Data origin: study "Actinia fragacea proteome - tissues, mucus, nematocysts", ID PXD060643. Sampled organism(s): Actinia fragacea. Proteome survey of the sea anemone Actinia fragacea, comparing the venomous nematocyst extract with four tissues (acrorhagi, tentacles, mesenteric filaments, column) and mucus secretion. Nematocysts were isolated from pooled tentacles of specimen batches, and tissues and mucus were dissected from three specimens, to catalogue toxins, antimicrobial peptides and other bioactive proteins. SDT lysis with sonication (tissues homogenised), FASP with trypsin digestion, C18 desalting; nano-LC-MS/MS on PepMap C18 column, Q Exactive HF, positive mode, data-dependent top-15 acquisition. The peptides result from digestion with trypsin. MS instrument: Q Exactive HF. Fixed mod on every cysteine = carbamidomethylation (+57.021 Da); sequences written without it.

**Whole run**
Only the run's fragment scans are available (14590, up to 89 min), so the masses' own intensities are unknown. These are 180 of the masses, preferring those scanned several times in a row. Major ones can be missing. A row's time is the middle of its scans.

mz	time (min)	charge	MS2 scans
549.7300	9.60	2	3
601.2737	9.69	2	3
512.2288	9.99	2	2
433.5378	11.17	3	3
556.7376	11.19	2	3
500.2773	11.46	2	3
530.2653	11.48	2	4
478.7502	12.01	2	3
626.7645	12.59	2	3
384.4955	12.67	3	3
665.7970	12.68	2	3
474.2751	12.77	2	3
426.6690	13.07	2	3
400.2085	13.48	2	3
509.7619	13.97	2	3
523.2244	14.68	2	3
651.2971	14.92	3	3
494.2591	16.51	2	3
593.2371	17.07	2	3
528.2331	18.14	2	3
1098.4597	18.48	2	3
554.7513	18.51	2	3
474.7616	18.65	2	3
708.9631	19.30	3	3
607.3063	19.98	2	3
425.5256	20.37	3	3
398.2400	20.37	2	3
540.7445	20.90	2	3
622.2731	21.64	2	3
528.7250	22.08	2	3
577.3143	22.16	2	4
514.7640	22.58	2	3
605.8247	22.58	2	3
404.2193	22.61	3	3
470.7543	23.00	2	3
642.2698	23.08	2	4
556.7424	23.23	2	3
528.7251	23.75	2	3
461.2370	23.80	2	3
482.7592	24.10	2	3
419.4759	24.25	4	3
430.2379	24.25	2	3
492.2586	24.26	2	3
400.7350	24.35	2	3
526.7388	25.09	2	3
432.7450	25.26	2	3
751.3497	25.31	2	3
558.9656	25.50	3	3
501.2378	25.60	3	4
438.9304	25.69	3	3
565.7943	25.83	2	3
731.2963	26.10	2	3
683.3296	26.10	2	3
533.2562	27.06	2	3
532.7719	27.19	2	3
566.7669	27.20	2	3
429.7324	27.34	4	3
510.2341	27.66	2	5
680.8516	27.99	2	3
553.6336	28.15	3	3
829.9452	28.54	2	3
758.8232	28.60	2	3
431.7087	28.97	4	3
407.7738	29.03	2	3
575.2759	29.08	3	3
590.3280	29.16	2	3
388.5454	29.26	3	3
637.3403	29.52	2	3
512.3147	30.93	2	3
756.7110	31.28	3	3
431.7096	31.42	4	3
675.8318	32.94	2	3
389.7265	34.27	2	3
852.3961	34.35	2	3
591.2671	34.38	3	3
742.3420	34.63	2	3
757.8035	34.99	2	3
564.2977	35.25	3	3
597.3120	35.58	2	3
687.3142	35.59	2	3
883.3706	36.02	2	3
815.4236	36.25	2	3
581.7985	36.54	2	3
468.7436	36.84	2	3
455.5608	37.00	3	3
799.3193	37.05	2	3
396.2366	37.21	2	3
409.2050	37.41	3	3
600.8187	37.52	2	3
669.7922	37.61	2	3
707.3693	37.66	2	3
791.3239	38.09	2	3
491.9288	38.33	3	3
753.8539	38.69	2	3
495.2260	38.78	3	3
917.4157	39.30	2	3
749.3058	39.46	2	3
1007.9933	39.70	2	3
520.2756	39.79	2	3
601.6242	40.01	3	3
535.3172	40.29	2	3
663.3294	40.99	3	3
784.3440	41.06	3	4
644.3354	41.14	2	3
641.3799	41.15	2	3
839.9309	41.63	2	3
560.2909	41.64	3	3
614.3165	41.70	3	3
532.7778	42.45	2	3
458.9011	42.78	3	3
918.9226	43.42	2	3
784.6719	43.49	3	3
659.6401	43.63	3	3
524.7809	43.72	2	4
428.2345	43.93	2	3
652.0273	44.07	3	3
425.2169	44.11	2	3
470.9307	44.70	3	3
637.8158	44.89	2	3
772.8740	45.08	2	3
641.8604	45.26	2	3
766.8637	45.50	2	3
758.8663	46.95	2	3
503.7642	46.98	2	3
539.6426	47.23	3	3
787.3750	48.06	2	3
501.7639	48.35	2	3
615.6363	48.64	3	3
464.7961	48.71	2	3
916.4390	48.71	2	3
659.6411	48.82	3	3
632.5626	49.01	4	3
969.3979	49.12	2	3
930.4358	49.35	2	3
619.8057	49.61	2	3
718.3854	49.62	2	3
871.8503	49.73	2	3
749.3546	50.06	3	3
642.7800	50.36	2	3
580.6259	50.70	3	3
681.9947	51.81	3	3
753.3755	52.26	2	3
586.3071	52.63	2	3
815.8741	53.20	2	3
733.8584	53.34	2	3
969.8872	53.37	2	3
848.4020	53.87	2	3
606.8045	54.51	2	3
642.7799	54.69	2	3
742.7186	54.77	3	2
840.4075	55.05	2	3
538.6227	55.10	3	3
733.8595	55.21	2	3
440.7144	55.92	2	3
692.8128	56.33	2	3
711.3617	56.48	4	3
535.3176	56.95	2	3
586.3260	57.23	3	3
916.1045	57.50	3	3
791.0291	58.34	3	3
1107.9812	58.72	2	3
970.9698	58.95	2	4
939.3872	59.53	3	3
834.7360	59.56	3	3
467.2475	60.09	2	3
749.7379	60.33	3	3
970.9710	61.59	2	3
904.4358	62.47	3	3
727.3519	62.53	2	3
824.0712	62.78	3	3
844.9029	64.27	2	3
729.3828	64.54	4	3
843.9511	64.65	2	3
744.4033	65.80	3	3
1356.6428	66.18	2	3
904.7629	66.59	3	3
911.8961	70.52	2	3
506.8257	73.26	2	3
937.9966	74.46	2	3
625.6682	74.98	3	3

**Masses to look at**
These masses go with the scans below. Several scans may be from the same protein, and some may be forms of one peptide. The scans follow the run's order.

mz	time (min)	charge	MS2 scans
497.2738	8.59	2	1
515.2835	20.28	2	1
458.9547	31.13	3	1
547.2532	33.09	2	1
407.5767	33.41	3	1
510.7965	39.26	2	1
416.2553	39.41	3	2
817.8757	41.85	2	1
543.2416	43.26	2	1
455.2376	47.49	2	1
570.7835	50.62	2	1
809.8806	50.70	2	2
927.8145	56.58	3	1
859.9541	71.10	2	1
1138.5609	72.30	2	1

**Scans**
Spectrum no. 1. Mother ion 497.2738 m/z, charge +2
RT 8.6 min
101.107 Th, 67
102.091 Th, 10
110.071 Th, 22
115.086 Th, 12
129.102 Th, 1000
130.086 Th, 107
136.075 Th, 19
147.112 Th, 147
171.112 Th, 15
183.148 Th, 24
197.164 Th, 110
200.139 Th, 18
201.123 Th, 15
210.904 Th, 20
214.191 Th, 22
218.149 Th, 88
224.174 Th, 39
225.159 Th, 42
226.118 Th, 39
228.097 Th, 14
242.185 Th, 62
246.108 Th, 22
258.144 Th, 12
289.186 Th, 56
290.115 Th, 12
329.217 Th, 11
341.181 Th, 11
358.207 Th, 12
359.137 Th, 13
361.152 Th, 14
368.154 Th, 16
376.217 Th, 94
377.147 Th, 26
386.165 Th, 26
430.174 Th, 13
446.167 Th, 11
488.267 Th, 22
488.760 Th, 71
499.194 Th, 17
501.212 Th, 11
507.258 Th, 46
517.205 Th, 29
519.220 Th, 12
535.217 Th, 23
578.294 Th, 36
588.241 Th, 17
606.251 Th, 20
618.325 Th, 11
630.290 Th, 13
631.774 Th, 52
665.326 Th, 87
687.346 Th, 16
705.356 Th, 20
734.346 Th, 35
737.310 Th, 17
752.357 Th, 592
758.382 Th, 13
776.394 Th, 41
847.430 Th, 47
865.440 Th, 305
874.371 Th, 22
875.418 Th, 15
Ranked matches: {"KLSSAMSAAK": "confident"}
From: Malate dehydrogenase (LOC116288374, A0A6P8HEL0, Actinia tenebrosa)
Annotation:
a1+ 101.107
y1-H2O+ 129.102
y1-NH3+ 130.086
y1+ 147.112
y2-H2O+ 200.139
y2-NH3+ 201.123
a2+ 214.191
y2+ 218.149
b2-H2O+ 224.174
b2-NH3+ 225.159
internal SSA-H2O 228.097
b2+ 242.185
internal SSA 246.108
y3+ 289.186
internal SAM 290.115
b3+ 329.217
y4-H2O+ 358.207
internal AMSA 361.152
y4+ 376.217
internal SSAM 377.147
prec-H2O++ 488.267
prec-NH3++ 488.760
y5+ 507.258
y6+ 578.294
b6+ 618.325
y7+ 665.326
b7-H2O+ 687.346
b7+ 705.356
y8-H2O+ 734.346
y8+ 752.357
b8-H2O+ 758.382
b8+ 776.394
b9+ 847.430
y9+ 865.440

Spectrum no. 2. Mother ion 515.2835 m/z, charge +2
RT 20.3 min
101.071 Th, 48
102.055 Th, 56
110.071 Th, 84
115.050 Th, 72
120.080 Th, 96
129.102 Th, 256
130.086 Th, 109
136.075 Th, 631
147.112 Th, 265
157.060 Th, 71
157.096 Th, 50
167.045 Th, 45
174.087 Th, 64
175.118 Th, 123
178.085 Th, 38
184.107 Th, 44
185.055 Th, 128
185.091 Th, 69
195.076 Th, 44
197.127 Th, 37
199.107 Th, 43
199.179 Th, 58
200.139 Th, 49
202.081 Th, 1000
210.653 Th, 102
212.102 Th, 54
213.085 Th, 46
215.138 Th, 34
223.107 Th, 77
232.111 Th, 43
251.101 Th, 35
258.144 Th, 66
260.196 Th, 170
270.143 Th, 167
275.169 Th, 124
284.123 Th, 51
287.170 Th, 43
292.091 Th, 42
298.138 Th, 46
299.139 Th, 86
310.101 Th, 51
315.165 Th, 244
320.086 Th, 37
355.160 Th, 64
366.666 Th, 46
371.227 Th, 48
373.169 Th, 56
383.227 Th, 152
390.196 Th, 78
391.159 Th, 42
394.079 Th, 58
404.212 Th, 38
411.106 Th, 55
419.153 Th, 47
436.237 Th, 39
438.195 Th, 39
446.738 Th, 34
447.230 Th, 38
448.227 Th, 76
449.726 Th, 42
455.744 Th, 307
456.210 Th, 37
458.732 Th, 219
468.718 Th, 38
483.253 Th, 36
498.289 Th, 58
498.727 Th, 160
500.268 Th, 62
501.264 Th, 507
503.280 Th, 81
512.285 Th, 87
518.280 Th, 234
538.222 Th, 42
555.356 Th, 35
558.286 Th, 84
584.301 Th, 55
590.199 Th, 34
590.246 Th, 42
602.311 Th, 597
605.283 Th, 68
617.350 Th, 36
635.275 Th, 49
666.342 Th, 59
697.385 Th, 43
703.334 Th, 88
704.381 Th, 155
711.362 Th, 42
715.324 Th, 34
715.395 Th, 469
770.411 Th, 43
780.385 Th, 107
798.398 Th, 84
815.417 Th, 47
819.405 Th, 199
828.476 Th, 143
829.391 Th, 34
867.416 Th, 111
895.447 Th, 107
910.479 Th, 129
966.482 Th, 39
Ranked matches: {"SNIITPEGAK": "confident"}
From: monoamine oxidase (LOC116294613, A0A6P8HP11, Actinia tenebrosa)
Annotation:
E immonium 102.055
y1-H2O+ 129.102
y1-NH3+ 130.086
y1+ 147.112
a2+ 174.087
b2-NH3+ 185.055
y2-H2O+ 200.139
b2+ 202.081
y3-NH3+ 258.144
y3+ 275.169
internal PEG 284.123
a3+ 287.170
b3-NH3+ 298.138
b3+ 315.165
internal PEGA 355.160
y4+ 404.212
y5-H2O+ 483.253
y5+ 501.264
y6-H2O+ 584.301
y6+ 602.311
y7-H2O+ 697.385
y7+ 715.395
y8+ 828.476

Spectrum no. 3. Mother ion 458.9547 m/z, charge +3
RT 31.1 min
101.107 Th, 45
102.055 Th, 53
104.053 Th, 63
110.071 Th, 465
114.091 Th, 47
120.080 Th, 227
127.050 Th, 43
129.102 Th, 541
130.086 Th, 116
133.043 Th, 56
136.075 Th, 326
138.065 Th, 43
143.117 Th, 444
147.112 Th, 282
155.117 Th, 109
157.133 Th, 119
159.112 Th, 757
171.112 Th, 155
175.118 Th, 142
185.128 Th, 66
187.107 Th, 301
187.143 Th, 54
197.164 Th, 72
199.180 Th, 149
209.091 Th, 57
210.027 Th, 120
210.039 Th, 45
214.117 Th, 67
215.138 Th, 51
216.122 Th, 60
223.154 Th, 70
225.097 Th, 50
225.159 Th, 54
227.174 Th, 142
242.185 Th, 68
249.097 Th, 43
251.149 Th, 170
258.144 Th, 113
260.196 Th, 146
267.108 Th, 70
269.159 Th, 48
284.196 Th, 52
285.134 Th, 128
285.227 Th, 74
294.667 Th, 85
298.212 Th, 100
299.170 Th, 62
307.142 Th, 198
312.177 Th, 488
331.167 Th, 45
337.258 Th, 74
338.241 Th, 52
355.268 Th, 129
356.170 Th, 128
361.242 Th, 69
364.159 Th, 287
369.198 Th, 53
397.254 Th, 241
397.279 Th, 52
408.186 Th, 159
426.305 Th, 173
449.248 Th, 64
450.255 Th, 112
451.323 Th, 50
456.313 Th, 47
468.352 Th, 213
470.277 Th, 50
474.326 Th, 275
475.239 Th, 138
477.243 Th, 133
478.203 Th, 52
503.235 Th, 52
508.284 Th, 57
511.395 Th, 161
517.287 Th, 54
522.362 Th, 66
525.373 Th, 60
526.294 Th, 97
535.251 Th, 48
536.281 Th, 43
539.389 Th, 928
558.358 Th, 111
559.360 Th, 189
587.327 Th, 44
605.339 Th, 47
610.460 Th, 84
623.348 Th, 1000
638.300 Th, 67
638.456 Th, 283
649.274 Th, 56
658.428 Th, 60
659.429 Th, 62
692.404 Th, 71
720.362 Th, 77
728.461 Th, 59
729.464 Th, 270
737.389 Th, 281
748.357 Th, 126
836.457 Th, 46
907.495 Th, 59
Ranked matches: {"KLILAVNPEHLK": "confident"}
From: monoamine oxidase (LOC116294613, A0A6P8HP11, Actinia tenebrosa)
Annotation:
a1+ 101.107
E immonium 102.055
H immonium 110.071
y1-H2O+ 129.102
y1-NH3+ 130.086
y1+ 147.112
b2-NH3+ 225.159
b2+ 242.185
y2+ 260.196
internal LAV 284.196
internal ILA 298.212
y5++ 312.177
b3-H2O+ 337.258
b3-NH3+ 338.241
b3+ 355.268
internal PEH 364.159
y6++ 369.198
y3+ 397.254
internal ILAV 397.279
b4-NH3+ 451.323
b4+ 468.352
internal PEHL 477.243
internal NPEH 478.203
y4-H2O+ 508.284
a5+ 511.395
b5-NH3+ 522.362
y4+ 526.294
b5+ 539.389
y5-H2O+ 605.339
a6+ 610.460
y5+ 623.348
b6+ 638.456
y6-NH3+ 720.362
y6+ 737.389
y7+ 836.457
y8+ 907.495

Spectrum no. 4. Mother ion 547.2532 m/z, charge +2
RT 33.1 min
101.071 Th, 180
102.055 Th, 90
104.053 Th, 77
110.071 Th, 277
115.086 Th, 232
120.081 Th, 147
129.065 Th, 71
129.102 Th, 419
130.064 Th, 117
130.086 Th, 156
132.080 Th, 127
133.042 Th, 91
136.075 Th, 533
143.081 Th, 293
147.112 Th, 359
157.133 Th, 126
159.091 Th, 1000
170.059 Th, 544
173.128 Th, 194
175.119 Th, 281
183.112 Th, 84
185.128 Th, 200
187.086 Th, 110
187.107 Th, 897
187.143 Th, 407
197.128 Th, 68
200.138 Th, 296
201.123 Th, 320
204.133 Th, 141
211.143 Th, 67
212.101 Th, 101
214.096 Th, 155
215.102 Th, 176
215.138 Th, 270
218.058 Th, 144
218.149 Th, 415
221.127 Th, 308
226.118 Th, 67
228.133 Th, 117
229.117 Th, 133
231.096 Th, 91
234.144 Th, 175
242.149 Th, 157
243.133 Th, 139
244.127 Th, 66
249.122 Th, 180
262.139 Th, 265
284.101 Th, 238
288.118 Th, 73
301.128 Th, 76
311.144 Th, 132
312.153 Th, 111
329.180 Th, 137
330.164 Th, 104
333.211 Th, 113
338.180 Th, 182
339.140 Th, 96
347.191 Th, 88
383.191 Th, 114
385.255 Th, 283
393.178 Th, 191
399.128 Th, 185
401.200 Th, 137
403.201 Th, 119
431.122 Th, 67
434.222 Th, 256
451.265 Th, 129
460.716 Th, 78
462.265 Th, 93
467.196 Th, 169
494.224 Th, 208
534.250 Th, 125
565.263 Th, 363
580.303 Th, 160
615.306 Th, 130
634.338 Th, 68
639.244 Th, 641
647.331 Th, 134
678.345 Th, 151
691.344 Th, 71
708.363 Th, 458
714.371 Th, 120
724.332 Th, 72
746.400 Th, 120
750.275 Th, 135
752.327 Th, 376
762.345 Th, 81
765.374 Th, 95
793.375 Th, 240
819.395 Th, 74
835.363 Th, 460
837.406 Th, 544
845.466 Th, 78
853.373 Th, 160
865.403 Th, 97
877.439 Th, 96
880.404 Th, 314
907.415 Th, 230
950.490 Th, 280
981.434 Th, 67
Ranked matches: {"WNDIATMDK": "confident"}
From: monoamine oxidase (LOC116294613, A0A6P8HP11, Actinia tenebrosa)
Annotation:
M immonium 104.053
y1-H2O+ 129.102
y1-NH3+ 130.086
y1+ 147.112
W immonium 159.091
y2-H2O+ 244.127
y2+ 262.139
b2-NH3+ 284.101
b2+ 301.128
y3+ 393.178
b3-NH3+ 399.128
y4+ 494.224
y5+ 565.263
y6+ 678.345
y7+ 793.375
y8+ 907.415

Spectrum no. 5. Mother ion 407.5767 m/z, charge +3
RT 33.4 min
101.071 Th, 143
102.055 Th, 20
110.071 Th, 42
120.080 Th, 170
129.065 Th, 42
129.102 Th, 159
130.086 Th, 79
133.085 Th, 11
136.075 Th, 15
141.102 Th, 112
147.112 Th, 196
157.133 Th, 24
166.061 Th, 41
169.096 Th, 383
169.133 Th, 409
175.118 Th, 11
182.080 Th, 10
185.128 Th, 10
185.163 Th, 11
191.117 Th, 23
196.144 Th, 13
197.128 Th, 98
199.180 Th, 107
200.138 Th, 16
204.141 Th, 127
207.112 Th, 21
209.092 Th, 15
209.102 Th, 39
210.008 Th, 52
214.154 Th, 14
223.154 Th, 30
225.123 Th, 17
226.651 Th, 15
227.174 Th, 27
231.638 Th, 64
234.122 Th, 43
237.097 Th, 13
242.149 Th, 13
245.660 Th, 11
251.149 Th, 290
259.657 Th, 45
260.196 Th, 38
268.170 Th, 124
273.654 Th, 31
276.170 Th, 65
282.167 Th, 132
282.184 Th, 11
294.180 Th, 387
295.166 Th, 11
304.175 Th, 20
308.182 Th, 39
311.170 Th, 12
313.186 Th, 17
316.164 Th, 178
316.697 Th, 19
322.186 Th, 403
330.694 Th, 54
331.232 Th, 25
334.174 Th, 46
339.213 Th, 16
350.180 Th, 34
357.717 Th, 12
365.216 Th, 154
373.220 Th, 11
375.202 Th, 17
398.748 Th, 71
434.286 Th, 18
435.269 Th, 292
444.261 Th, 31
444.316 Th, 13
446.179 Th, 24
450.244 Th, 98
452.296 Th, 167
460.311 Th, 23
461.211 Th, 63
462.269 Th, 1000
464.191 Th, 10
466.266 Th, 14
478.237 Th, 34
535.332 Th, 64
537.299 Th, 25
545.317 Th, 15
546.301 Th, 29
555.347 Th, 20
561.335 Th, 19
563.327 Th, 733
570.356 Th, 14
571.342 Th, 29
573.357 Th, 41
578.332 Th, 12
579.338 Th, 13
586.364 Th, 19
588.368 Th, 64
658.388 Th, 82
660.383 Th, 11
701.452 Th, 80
Ranked matches: {"LHAIQPVPAFK": "confident"}
From: monoamine oxidase (LOC116294613, A0A6P8HP11, Actinia tenebrosa)
Annotation:
Q immonium 101.071
H immonium 110.071
F immonium 120.080
y1-H2O+ 129.102
y1-NH3+ 130.086
internal PA-CO 141.102
y1+ 147.112
internal AI-CO 157.133
internal PA 169.096
internal PV-CO 169.133
internal AI 185.128
internal PV 197.128
internal HA 209.102
internal IQ-CO 214.154
a2+ 223.154
y4++ 231.638
internal IQ 242.149
b2+ 251.149
b5-NH3++ 273.654
y2-H2O+ 276.170
b5++ 282.167
y2+ 294.180
b3-H2O+ 304.175
internal AIQ 313.186
internal PAF 316.164
b3+ 322.186
b6++ 330.694
y3+ 365.216
b4+ 435.269
y4-H2O+ 444.261
internal HAIQ 450.244
y4+ 462.269
a5+ 535.332
b5-H2O+ 545.317
b5-NH3+ 546.301
y5+ 561.335
b5+ 563.327
y6+ 658.388
b6+ 660.383

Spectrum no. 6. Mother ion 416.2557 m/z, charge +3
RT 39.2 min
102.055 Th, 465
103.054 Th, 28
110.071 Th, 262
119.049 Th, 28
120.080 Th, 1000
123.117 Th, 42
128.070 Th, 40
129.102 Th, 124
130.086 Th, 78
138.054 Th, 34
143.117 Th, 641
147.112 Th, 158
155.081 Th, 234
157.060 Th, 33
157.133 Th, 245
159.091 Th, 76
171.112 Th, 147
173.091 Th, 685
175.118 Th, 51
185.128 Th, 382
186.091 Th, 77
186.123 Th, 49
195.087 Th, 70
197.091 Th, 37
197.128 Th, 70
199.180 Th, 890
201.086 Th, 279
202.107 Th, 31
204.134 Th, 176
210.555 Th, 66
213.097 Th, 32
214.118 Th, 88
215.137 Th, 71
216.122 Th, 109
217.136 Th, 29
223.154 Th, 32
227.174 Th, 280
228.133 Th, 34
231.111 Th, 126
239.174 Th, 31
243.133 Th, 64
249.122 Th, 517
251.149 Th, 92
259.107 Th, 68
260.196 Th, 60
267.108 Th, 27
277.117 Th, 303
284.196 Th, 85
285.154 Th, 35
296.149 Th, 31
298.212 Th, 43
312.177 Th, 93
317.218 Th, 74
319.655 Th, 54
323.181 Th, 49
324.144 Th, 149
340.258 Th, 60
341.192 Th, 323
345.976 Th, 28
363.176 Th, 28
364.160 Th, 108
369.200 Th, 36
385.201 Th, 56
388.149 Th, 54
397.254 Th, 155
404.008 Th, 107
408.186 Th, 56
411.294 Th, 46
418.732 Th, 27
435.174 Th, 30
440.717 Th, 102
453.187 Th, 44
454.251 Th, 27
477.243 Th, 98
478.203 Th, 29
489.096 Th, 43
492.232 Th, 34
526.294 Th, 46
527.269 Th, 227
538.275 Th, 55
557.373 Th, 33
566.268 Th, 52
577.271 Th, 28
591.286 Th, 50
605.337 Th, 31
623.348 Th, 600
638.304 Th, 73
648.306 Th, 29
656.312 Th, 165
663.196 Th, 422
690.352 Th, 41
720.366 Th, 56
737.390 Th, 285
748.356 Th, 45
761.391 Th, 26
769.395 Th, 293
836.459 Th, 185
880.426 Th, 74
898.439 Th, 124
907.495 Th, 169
Relative to scan 3, the neutral mass is about 128.10 Da lighter. The peaks in common include that scan's y3+, y4+, y5+, y5++, y6+, y6++, y7+ and y8+. Moved by the same mass: scan 3's b3+ to 227.174 (b2+ here), b4+ to 340.258 (b3+ here), b5+ to 411.294 (b4+ here).
Ranked matches: {"LILAVNPEHLK": "confident"}
From: monoamine oxidase (LOC116294613, A0A6P8HP11, Actinia tenebrosa)
Annotation:
E immonium 102.055
H immonium 110.071
y1-H2O+ 129.102
y1-NH3+ 130.086
y1+ 147.112
a2+ 199.180
b2+ 227.174
y2+ 260.196
internal LAV 284.196
internal AVN 285.154
internal ILA 298.212
y5++ 312.177
b3+ 340.258
internal PEH 364.160
y6++ 369.200
y3+ 397.254
b4+ 411.294
y7++ 418.732
y8++ 454.251
internal PEHL 477.243
internal NPEH 478.203
y4+ 526.294
y5-H2O+ 605.337
y5+ 623.348
y6-NH3+ 720.366
y6+ 737.390
y7+ 836.459
y8+ 907.495

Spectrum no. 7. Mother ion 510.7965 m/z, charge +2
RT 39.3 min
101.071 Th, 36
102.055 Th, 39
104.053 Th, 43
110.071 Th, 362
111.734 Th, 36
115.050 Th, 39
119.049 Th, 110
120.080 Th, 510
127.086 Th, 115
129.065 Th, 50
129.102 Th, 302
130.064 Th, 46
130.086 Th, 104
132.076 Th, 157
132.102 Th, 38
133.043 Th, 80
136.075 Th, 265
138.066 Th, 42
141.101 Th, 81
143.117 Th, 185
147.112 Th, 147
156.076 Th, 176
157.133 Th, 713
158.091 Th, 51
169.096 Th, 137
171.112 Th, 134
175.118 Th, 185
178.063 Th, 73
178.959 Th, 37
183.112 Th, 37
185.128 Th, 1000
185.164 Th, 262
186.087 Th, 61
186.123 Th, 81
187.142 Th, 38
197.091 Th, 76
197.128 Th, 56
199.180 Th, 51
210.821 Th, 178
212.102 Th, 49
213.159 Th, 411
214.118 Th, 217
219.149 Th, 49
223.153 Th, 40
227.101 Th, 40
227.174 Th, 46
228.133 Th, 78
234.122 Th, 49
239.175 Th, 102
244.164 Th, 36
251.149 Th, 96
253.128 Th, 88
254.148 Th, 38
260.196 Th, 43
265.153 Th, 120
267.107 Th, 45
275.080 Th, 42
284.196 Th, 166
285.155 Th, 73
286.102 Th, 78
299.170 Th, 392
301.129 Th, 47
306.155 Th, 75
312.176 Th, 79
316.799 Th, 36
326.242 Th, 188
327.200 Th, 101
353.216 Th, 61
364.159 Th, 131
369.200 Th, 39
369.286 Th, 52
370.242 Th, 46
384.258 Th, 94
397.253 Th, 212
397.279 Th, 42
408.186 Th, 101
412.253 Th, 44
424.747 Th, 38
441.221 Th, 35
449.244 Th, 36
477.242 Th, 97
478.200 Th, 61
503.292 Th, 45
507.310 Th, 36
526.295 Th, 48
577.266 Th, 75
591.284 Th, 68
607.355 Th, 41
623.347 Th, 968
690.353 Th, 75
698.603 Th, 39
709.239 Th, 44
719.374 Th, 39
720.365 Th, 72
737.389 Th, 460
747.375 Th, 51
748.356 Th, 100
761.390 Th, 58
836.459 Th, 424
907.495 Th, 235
Relative to scan 6, the neutral mass is about 226.17 Da lighter. Shared peaks include that scan's y3+, y4+, y5+, y5++, y6+, y6++, y7+ and y8+. Shifted by that mass: scan 6's b4+ to 185.128 (b2+ here).
Ranked matches: {"LAVNPEHLK": "confident"}
From: monoamine oxidase (LOC116294613, A0A6P8HP11, Actinia tenebrosa)
Annotation:
E immonium 102.055
H immonium 110.071
y1-H2O+ 129.102
y1-NH3+ 130.086
y1+ 147.112
a2+ 157.133
b2+ 185.128
y2+ 260.196
b3+ 284.196
internal AVN 285.155
y5++ 312.176
internal PEH 364.159
y6++ 369.200
y3+ 397.253
internal PEHL 477.242
internal NPEH 478.200
y4+ 526.295
y5+ 623.347
y6-H2O+ 719.374
y6-NH3+ 720.365
y6+ 737.389
b7+ 761.390
y7+ 836.459
y8+ 907.495

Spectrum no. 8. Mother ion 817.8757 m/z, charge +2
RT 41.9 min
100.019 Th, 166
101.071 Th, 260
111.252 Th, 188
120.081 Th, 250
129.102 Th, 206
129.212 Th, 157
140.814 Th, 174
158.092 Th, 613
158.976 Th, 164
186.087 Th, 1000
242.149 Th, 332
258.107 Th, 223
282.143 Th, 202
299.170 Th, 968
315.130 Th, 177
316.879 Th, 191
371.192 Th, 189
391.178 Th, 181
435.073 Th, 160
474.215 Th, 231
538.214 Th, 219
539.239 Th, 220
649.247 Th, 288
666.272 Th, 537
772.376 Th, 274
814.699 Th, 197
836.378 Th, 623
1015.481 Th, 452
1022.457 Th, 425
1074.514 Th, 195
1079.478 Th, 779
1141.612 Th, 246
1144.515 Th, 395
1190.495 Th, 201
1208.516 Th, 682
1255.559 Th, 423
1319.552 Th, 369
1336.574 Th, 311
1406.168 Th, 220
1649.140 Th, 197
Ranked matches: {"NALQEGWGIQM[Oxidation]DEK": "confident"}
From: monoamine oxidase (LOC116294613, A0A6P8HP11, Actinia tenebrosa)
Annotation:
Q immonium 101.071
y1-H2O+ 129.102
a2+ 158.092
b2+ 186.087
internal LQ 242.149
internal QE 258.107
b3-NH3+ 282.143
b3+ 299.170
internal QEG 315.130
internal LQE 371.192
y3+ 391.178
y4-CH4SO+ 474.215
y4+ 538.214
b5-NH3+ 539.239
y5-NH3+ 649.247
y5+ 666.272
y7-CH4SO+ 772.376
y7+ 836.378
y9-CH4SO+ 1015.481
y8+ 1022.457
y9+ 1079.478
y10-CH4SO+ 1144.515
y10+ 1208.516
y11-NH3+ 1319.552
y11+ 1336.574

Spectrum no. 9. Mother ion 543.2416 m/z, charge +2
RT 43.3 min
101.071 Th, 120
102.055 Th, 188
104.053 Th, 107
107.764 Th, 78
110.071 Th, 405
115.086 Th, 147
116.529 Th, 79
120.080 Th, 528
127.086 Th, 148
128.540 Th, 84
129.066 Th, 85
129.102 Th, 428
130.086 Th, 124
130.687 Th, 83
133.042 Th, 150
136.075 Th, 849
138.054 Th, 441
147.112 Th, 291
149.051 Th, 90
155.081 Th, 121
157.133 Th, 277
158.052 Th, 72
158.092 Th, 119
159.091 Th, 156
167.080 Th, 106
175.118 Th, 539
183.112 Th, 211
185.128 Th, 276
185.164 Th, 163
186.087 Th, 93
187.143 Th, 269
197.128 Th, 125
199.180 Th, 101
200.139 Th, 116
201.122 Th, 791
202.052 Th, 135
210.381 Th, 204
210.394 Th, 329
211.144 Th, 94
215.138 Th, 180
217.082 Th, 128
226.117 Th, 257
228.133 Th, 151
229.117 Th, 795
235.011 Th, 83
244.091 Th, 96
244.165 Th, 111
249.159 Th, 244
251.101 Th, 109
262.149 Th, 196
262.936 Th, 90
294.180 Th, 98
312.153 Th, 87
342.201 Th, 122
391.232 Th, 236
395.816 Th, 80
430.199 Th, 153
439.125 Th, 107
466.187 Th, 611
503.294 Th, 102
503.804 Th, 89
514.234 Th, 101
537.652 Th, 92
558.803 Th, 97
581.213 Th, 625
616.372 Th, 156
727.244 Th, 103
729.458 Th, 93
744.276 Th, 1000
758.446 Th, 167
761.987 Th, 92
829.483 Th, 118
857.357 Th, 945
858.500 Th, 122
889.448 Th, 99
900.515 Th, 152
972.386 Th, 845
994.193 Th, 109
Ranked matches: {"IDLYDCMR": "confident"}
From: Uncharacterized protein LOC116303925 (LOC116303925, A0A6P8IT01, Actinia tenebrosa)
Annotation:
M immonium 104.053
C(cam) immonium 133.042
Y immonium 136.075
y1-NH3+ 158.092
y1+ 175.118
a2+ 201.122
b2+ 229.117
b3+ 342.201
internal YDC 439.125
y3+ 466.187
y4+ 581.213
y5-NH3+ 727.244
y5+ 744.276
y6+ 857.357
y7+ 972.386

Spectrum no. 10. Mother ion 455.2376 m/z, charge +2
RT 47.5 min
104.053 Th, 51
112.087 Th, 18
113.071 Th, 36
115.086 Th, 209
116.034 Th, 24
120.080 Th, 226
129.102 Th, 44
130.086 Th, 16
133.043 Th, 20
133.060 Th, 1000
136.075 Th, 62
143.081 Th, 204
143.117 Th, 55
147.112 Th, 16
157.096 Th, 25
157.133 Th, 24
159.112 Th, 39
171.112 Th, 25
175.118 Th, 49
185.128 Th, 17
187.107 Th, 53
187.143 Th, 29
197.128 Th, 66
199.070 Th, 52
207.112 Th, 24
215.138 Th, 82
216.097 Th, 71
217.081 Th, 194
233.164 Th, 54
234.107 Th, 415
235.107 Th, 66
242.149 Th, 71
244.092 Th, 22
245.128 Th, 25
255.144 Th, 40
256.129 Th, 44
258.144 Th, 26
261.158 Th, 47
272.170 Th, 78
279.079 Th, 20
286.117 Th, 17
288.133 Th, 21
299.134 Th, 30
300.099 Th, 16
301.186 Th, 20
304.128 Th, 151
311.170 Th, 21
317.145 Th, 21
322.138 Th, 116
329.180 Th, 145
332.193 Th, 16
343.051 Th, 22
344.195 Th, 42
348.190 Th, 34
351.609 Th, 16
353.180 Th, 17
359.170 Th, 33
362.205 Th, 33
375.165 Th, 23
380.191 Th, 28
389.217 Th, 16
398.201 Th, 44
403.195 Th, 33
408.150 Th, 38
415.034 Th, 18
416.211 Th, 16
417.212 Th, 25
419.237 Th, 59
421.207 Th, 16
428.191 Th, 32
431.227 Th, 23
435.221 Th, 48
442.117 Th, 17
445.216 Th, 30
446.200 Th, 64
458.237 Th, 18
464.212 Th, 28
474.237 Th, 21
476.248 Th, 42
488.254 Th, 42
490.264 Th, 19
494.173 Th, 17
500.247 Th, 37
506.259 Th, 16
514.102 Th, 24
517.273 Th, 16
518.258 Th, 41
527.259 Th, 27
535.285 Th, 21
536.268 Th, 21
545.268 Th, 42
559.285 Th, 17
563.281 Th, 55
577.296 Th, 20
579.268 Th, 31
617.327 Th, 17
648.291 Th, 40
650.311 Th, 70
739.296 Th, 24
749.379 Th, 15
Ranked matches: {"AAVSSFLTN": "confident"}
From: Malate dehydrogenase (LOC116288374, A0A6P8HEL0, Actinia tenebrosa)
Annotation:
a2+ 115.086
y1-NH3+ 116.034
F immonium 120.080
y1+ 133.060
b2+ 143.081
internal AV-CO 143.117
internal VS-CO 159.112
internal AV 171.112
internal VS 187.107
internal LT-CO 187.143
internal LT-H2O 197.128
internal SF-CO 207.112
internal LT 215.138
y2-H2O+ 216.097
y2-NH3+ 217.081
internal FL-CO 233.164
y2+ 234.107
internal SF 235.107
b3+ 242.149
internal AVS 258.144
internal FL 261.158
a4+ 301.186
internal SSF-H2O 304.128
b4-H2O+ 311.170
internal SSF 322.138
b4+ 329.180
internal FLT-H2O 344.195
internal SFL 348.190
internal FLT 362.205
b5-H2O+ 398.201
b5+ 416.211
internal VSSF 421.207
internal SSFL 435.221
y4-H2O+ 476.248
a6+ 535.285
b6-H2O+ 545.268
b6+ 563.281
y6-H2O+ 650.311
y7-H2O+ 749.379

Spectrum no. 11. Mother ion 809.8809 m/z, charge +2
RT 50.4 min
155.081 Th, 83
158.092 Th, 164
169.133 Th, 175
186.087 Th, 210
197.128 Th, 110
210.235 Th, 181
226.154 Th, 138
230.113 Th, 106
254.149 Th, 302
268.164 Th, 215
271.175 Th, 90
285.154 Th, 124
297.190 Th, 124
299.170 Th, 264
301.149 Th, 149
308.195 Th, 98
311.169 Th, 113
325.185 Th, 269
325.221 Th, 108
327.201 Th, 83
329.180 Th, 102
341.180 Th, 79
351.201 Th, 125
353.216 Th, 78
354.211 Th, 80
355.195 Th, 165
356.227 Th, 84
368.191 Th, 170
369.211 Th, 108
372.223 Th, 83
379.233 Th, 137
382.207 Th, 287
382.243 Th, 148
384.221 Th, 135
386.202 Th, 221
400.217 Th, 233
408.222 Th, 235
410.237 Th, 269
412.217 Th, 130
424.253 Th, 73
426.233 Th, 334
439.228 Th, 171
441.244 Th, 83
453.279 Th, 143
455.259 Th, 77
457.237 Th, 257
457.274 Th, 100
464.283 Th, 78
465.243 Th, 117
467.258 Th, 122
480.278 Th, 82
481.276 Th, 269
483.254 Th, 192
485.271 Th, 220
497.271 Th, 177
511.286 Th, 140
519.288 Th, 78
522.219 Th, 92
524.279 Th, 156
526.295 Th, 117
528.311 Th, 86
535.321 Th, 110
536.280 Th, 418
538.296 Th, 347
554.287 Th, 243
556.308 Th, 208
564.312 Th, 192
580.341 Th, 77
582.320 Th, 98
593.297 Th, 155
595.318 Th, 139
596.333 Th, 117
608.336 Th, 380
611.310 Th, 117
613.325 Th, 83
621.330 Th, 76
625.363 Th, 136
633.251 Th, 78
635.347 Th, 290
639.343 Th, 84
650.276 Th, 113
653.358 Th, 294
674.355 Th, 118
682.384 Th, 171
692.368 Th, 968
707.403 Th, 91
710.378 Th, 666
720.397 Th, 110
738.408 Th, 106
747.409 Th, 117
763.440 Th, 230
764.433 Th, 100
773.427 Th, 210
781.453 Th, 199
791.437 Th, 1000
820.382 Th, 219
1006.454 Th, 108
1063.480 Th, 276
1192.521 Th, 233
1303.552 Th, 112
Against scan 8, this peptide measures about 15.99 Da lighter. Shared peaks include scan 8's b2+ and b3+. Moved by the same mass: that scan's y4+ to 522.219, y5+ to 650.276, y7+ to 820.382, y8+ to 1006.454, y9+ to 1063.480.
Ranked matches: {"NALQEGWGIQMDEK": "fairly confident"}
From: monoamine oxidase (LOC116294613, A0A6P8HP11, Actinia tenebrosa)
Annotation:
a2+ 158.092
b2+ 186.087
a3+ 271.175
b3+ 299.170
y4+ 522.219
y5-NH3+ 633.251
y5+ 650.276
y7+ 820.382
y8+ 1006.454
y9+ 1063.480
y10+ 1192.521
y11-NH3+ 1303.552

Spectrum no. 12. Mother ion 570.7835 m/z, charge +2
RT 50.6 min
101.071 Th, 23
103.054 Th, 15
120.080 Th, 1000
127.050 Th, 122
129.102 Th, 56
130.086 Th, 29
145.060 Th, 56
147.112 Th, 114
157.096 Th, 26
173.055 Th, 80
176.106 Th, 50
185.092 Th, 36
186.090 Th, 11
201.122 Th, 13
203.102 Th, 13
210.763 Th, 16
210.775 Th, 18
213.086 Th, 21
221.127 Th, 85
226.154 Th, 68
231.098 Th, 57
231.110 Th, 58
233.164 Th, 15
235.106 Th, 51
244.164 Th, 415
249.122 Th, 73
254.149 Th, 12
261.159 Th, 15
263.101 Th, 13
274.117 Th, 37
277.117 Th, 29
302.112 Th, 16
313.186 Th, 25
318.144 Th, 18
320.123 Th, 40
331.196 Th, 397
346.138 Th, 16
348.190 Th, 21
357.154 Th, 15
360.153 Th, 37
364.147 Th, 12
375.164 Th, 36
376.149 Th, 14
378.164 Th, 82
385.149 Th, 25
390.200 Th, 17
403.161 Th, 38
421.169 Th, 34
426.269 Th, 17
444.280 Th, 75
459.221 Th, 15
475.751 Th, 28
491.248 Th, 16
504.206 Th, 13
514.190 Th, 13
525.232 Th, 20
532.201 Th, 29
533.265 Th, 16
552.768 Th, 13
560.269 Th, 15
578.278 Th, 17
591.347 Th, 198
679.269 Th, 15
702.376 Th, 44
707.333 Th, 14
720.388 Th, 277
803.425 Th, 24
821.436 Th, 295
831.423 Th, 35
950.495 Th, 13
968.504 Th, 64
Ranked matches: {"GDFTEFISPK": "confident"}
From: monoamine oxidase (LOC116294613, A0A6P8HP11, Actinia tenebrosa)
Annotation:
F immonium 120.080
y1-H2O+ 129.102
y1-NH3+ 130.086
a2+ 145.060
y1+ 147.112
internal SP-CO 157.096
b2+ 173.055
internal SP 185.092
internal IS 201.122
internal TE-CO 203.102
internal TE-H2O 213.086
internal FT-CO 221.127
y2-H2O+ 226.154
internal TE 231.098
internal FT-H2O 231.110
internal FI-CO 233.164
internal DF-CO 235.106
y2+ 244.164
internal FT 249.122
internal FI 261.159
internal DF 263.101
internal EF 277.117
b3-H2O+ 302.112
y3-H2O+ 313.186
b3+ 320.123
y3+ 331.196
internal DFT-H2O 346.138
internal FIS 348.190
internal FTE-H2O 360.153
internal DFT 364.147
internal FTE 378.164
internal EFI 390.200
b4-H2O+ 403.161
b4+ 421.169
y4-H2O+ 426.269
y4+ 444.280
y8-H2O++ 475.751
internal TEFI 491.248
internal FTEF 525.232
b5-H2O+ 532.201
y9-H2O++ 533.265
y5+ 591.347
b6-H2O+ 679.269
y6-H2O+ 702.376
y6+ 720.388
y7-H2O+ 803.425
y7+ 821.436
y8-H2O+ 950.495
y8+ 968.504

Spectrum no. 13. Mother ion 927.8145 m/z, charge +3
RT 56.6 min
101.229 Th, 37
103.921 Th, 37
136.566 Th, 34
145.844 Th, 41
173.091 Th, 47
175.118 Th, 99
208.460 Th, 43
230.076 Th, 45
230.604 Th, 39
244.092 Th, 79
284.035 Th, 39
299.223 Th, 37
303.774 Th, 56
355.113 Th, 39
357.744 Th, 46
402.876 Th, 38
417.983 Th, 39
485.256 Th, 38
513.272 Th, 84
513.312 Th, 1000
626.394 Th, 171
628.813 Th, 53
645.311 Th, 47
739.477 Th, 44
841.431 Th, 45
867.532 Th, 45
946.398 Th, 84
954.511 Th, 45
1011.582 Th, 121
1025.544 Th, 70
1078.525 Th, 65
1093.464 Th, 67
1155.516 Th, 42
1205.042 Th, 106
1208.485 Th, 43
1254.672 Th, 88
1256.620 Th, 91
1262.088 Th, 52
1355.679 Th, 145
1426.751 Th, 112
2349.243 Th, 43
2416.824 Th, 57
Ranked matches: {"ACGVTRPVIACAVTANEGSQLIPQIR": "fairly confident"}
From: NHP2-like protein 1 (LOC116304264, A0A6P8IUJ9, Actinia tenebrosa)
Annotation:
internal TA 173.091
y1+ 175.118
internal NE 244.092
b10++ 513.272
y4+ 513.312
y5+ 626.394
b12++ 628.813
b6+ 645.311
y6+ 739.477
b8+ 841.431
y7+ 867.532
b9+ 954.511
y9+ 1011.582
b10+ 1025.544
b21++ 1078.525
y11+ 1254.672
b12+ 1256.620
b13+ 1355.679
y13+ 1426.751

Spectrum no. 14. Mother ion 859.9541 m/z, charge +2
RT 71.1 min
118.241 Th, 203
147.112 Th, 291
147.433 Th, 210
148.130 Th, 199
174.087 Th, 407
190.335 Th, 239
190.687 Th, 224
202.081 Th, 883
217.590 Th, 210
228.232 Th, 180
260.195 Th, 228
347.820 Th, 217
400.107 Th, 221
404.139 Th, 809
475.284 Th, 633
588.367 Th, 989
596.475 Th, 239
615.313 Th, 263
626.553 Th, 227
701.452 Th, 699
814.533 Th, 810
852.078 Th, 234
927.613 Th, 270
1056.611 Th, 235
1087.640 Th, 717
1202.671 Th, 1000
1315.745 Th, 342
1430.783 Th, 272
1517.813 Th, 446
Ranked matches: {"NSSDLDCILILNTIK": "confident"}
From: 2'-5'-oligoadenylate synthase 1-like (LOC116306184, A0A6P8IXH5, Actinia tenebrosa)
Annotation:
y1+ 147.112
a2+ 174.087
b2+ 202.081
y2+ 260.195
b4+ 404.139
y4+ 475.284
y5+ 588.367
y6+ 701.452
y7+ 814.533
y8+ 927.613
y9+ 1087.640
y10+ 1202.671
y11+ 1315.745
y12+ 1430.783
y13+ 1517.813

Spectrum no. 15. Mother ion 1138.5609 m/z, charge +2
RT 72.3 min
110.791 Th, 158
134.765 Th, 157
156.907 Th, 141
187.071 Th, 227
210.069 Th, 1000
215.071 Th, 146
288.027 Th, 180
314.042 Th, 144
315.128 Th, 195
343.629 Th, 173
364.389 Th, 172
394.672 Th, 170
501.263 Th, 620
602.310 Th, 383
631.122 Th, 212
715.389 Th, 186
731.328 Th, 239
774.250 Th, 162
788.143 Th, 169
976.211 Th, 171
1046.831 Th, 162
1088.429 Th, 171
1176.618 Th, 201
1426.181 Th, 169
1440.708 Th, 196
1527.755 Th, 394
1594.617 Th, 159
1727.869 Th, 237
Relative to scan 2, the neutral mass is about 1246.55 Da heavier. The peaks in common include scan 2's y5+, y6+ and y7+.
Ranked matches: {"ADQYATVSTYFSNIITPEGAK": "fairly confident"}
From: monoamine oxidase (LOC116294613, A0A6P8HP11, Actinia tenebrosa)
Annotation:
b2+ 187.071
b3+ 315.128
y5+ 501.263
y6+ 602.310
y7+ 715.389
b7-H2O+ 731.328
y11+ 1176.618
y14+ 1527.755
y16+ 1727.869

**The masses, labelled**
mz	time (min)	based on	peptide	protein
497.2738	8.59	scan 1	KLSSAMSAAK	Malate dehydrogenase (A0A6P8HEL0)
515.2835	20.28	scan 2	SNIITPEGAK	monoamine oxidase (A0A6P8HP11)
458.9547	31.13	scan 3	KLILAVNPEHLK	monoamine oxidase (A0A6P8HP11)
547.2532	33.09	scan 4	WNDIATMDK	monoamine oxidase (A0A6P8HP11)
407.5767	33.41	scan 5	LHAIQPVPAFK	monoamine oxidase (A0A6P8HP11)
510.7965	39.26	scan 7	LAVNPEHLK	monoamine oxidase (A0A6P8HP11)
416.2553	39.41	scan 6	LILAVNPEHLK	monoamine oxidase (A0A6P8HP11)
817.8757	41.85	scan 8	NALQEGWGIQM[Oxidation]DEK	monoamine oxidase (A0A6P8HP11)
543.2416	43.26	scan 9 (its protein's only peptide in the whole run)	IDLYDCMR	Uncharacterized protein LOC116303925 (A0A6P8IT01) (rests on one peptide)
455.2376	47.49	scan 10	AAVSSFLTN	Malate dehydrogenase (A0A6P8HEL0)
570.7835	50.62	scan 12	GDFTEFISPK	monoamine oxidase (A0A6P8HP11)
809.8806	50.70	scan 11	NALQEGWGIQMDEK	monoamine oxidase (A0A6P8HP11)
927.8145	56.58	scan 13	ACGVTRPVIACAVTANEGSQLIPQIR	NHP2-like protein 1 (A0A6P8IUJ9)
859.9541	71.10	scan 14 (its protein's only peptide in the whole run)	NSSDLDCILILNTIK	2'-5'-oligoadenylate synthase 1-like (A0A6P8IXH5) (rests on one peptide)
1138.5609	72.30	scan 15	ADQYATVSTYFSNIITPEGAK	monoamine oxidase (A0A6P8HP11)

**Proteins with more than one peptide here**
- Scans 1 and 10: 2 peptides of Malate dehydrogenase (LOC116288374, A0A6P8HEL0, Actinia tenebrosa). These scans cover residues 239-248 and 325-333 of its 333 residues.
- Scans 2, 3, 4, 5, 6, 7, 8, 11, 12 and 15: 9 peptides of monoamine oxidase (LOC116294613, A0A6P8HP11, Actinia tenebrosa). These scans cover residues 168-188, 198-207, 277-288, 304-314, 377-385 and 469-482 of its 508 residues.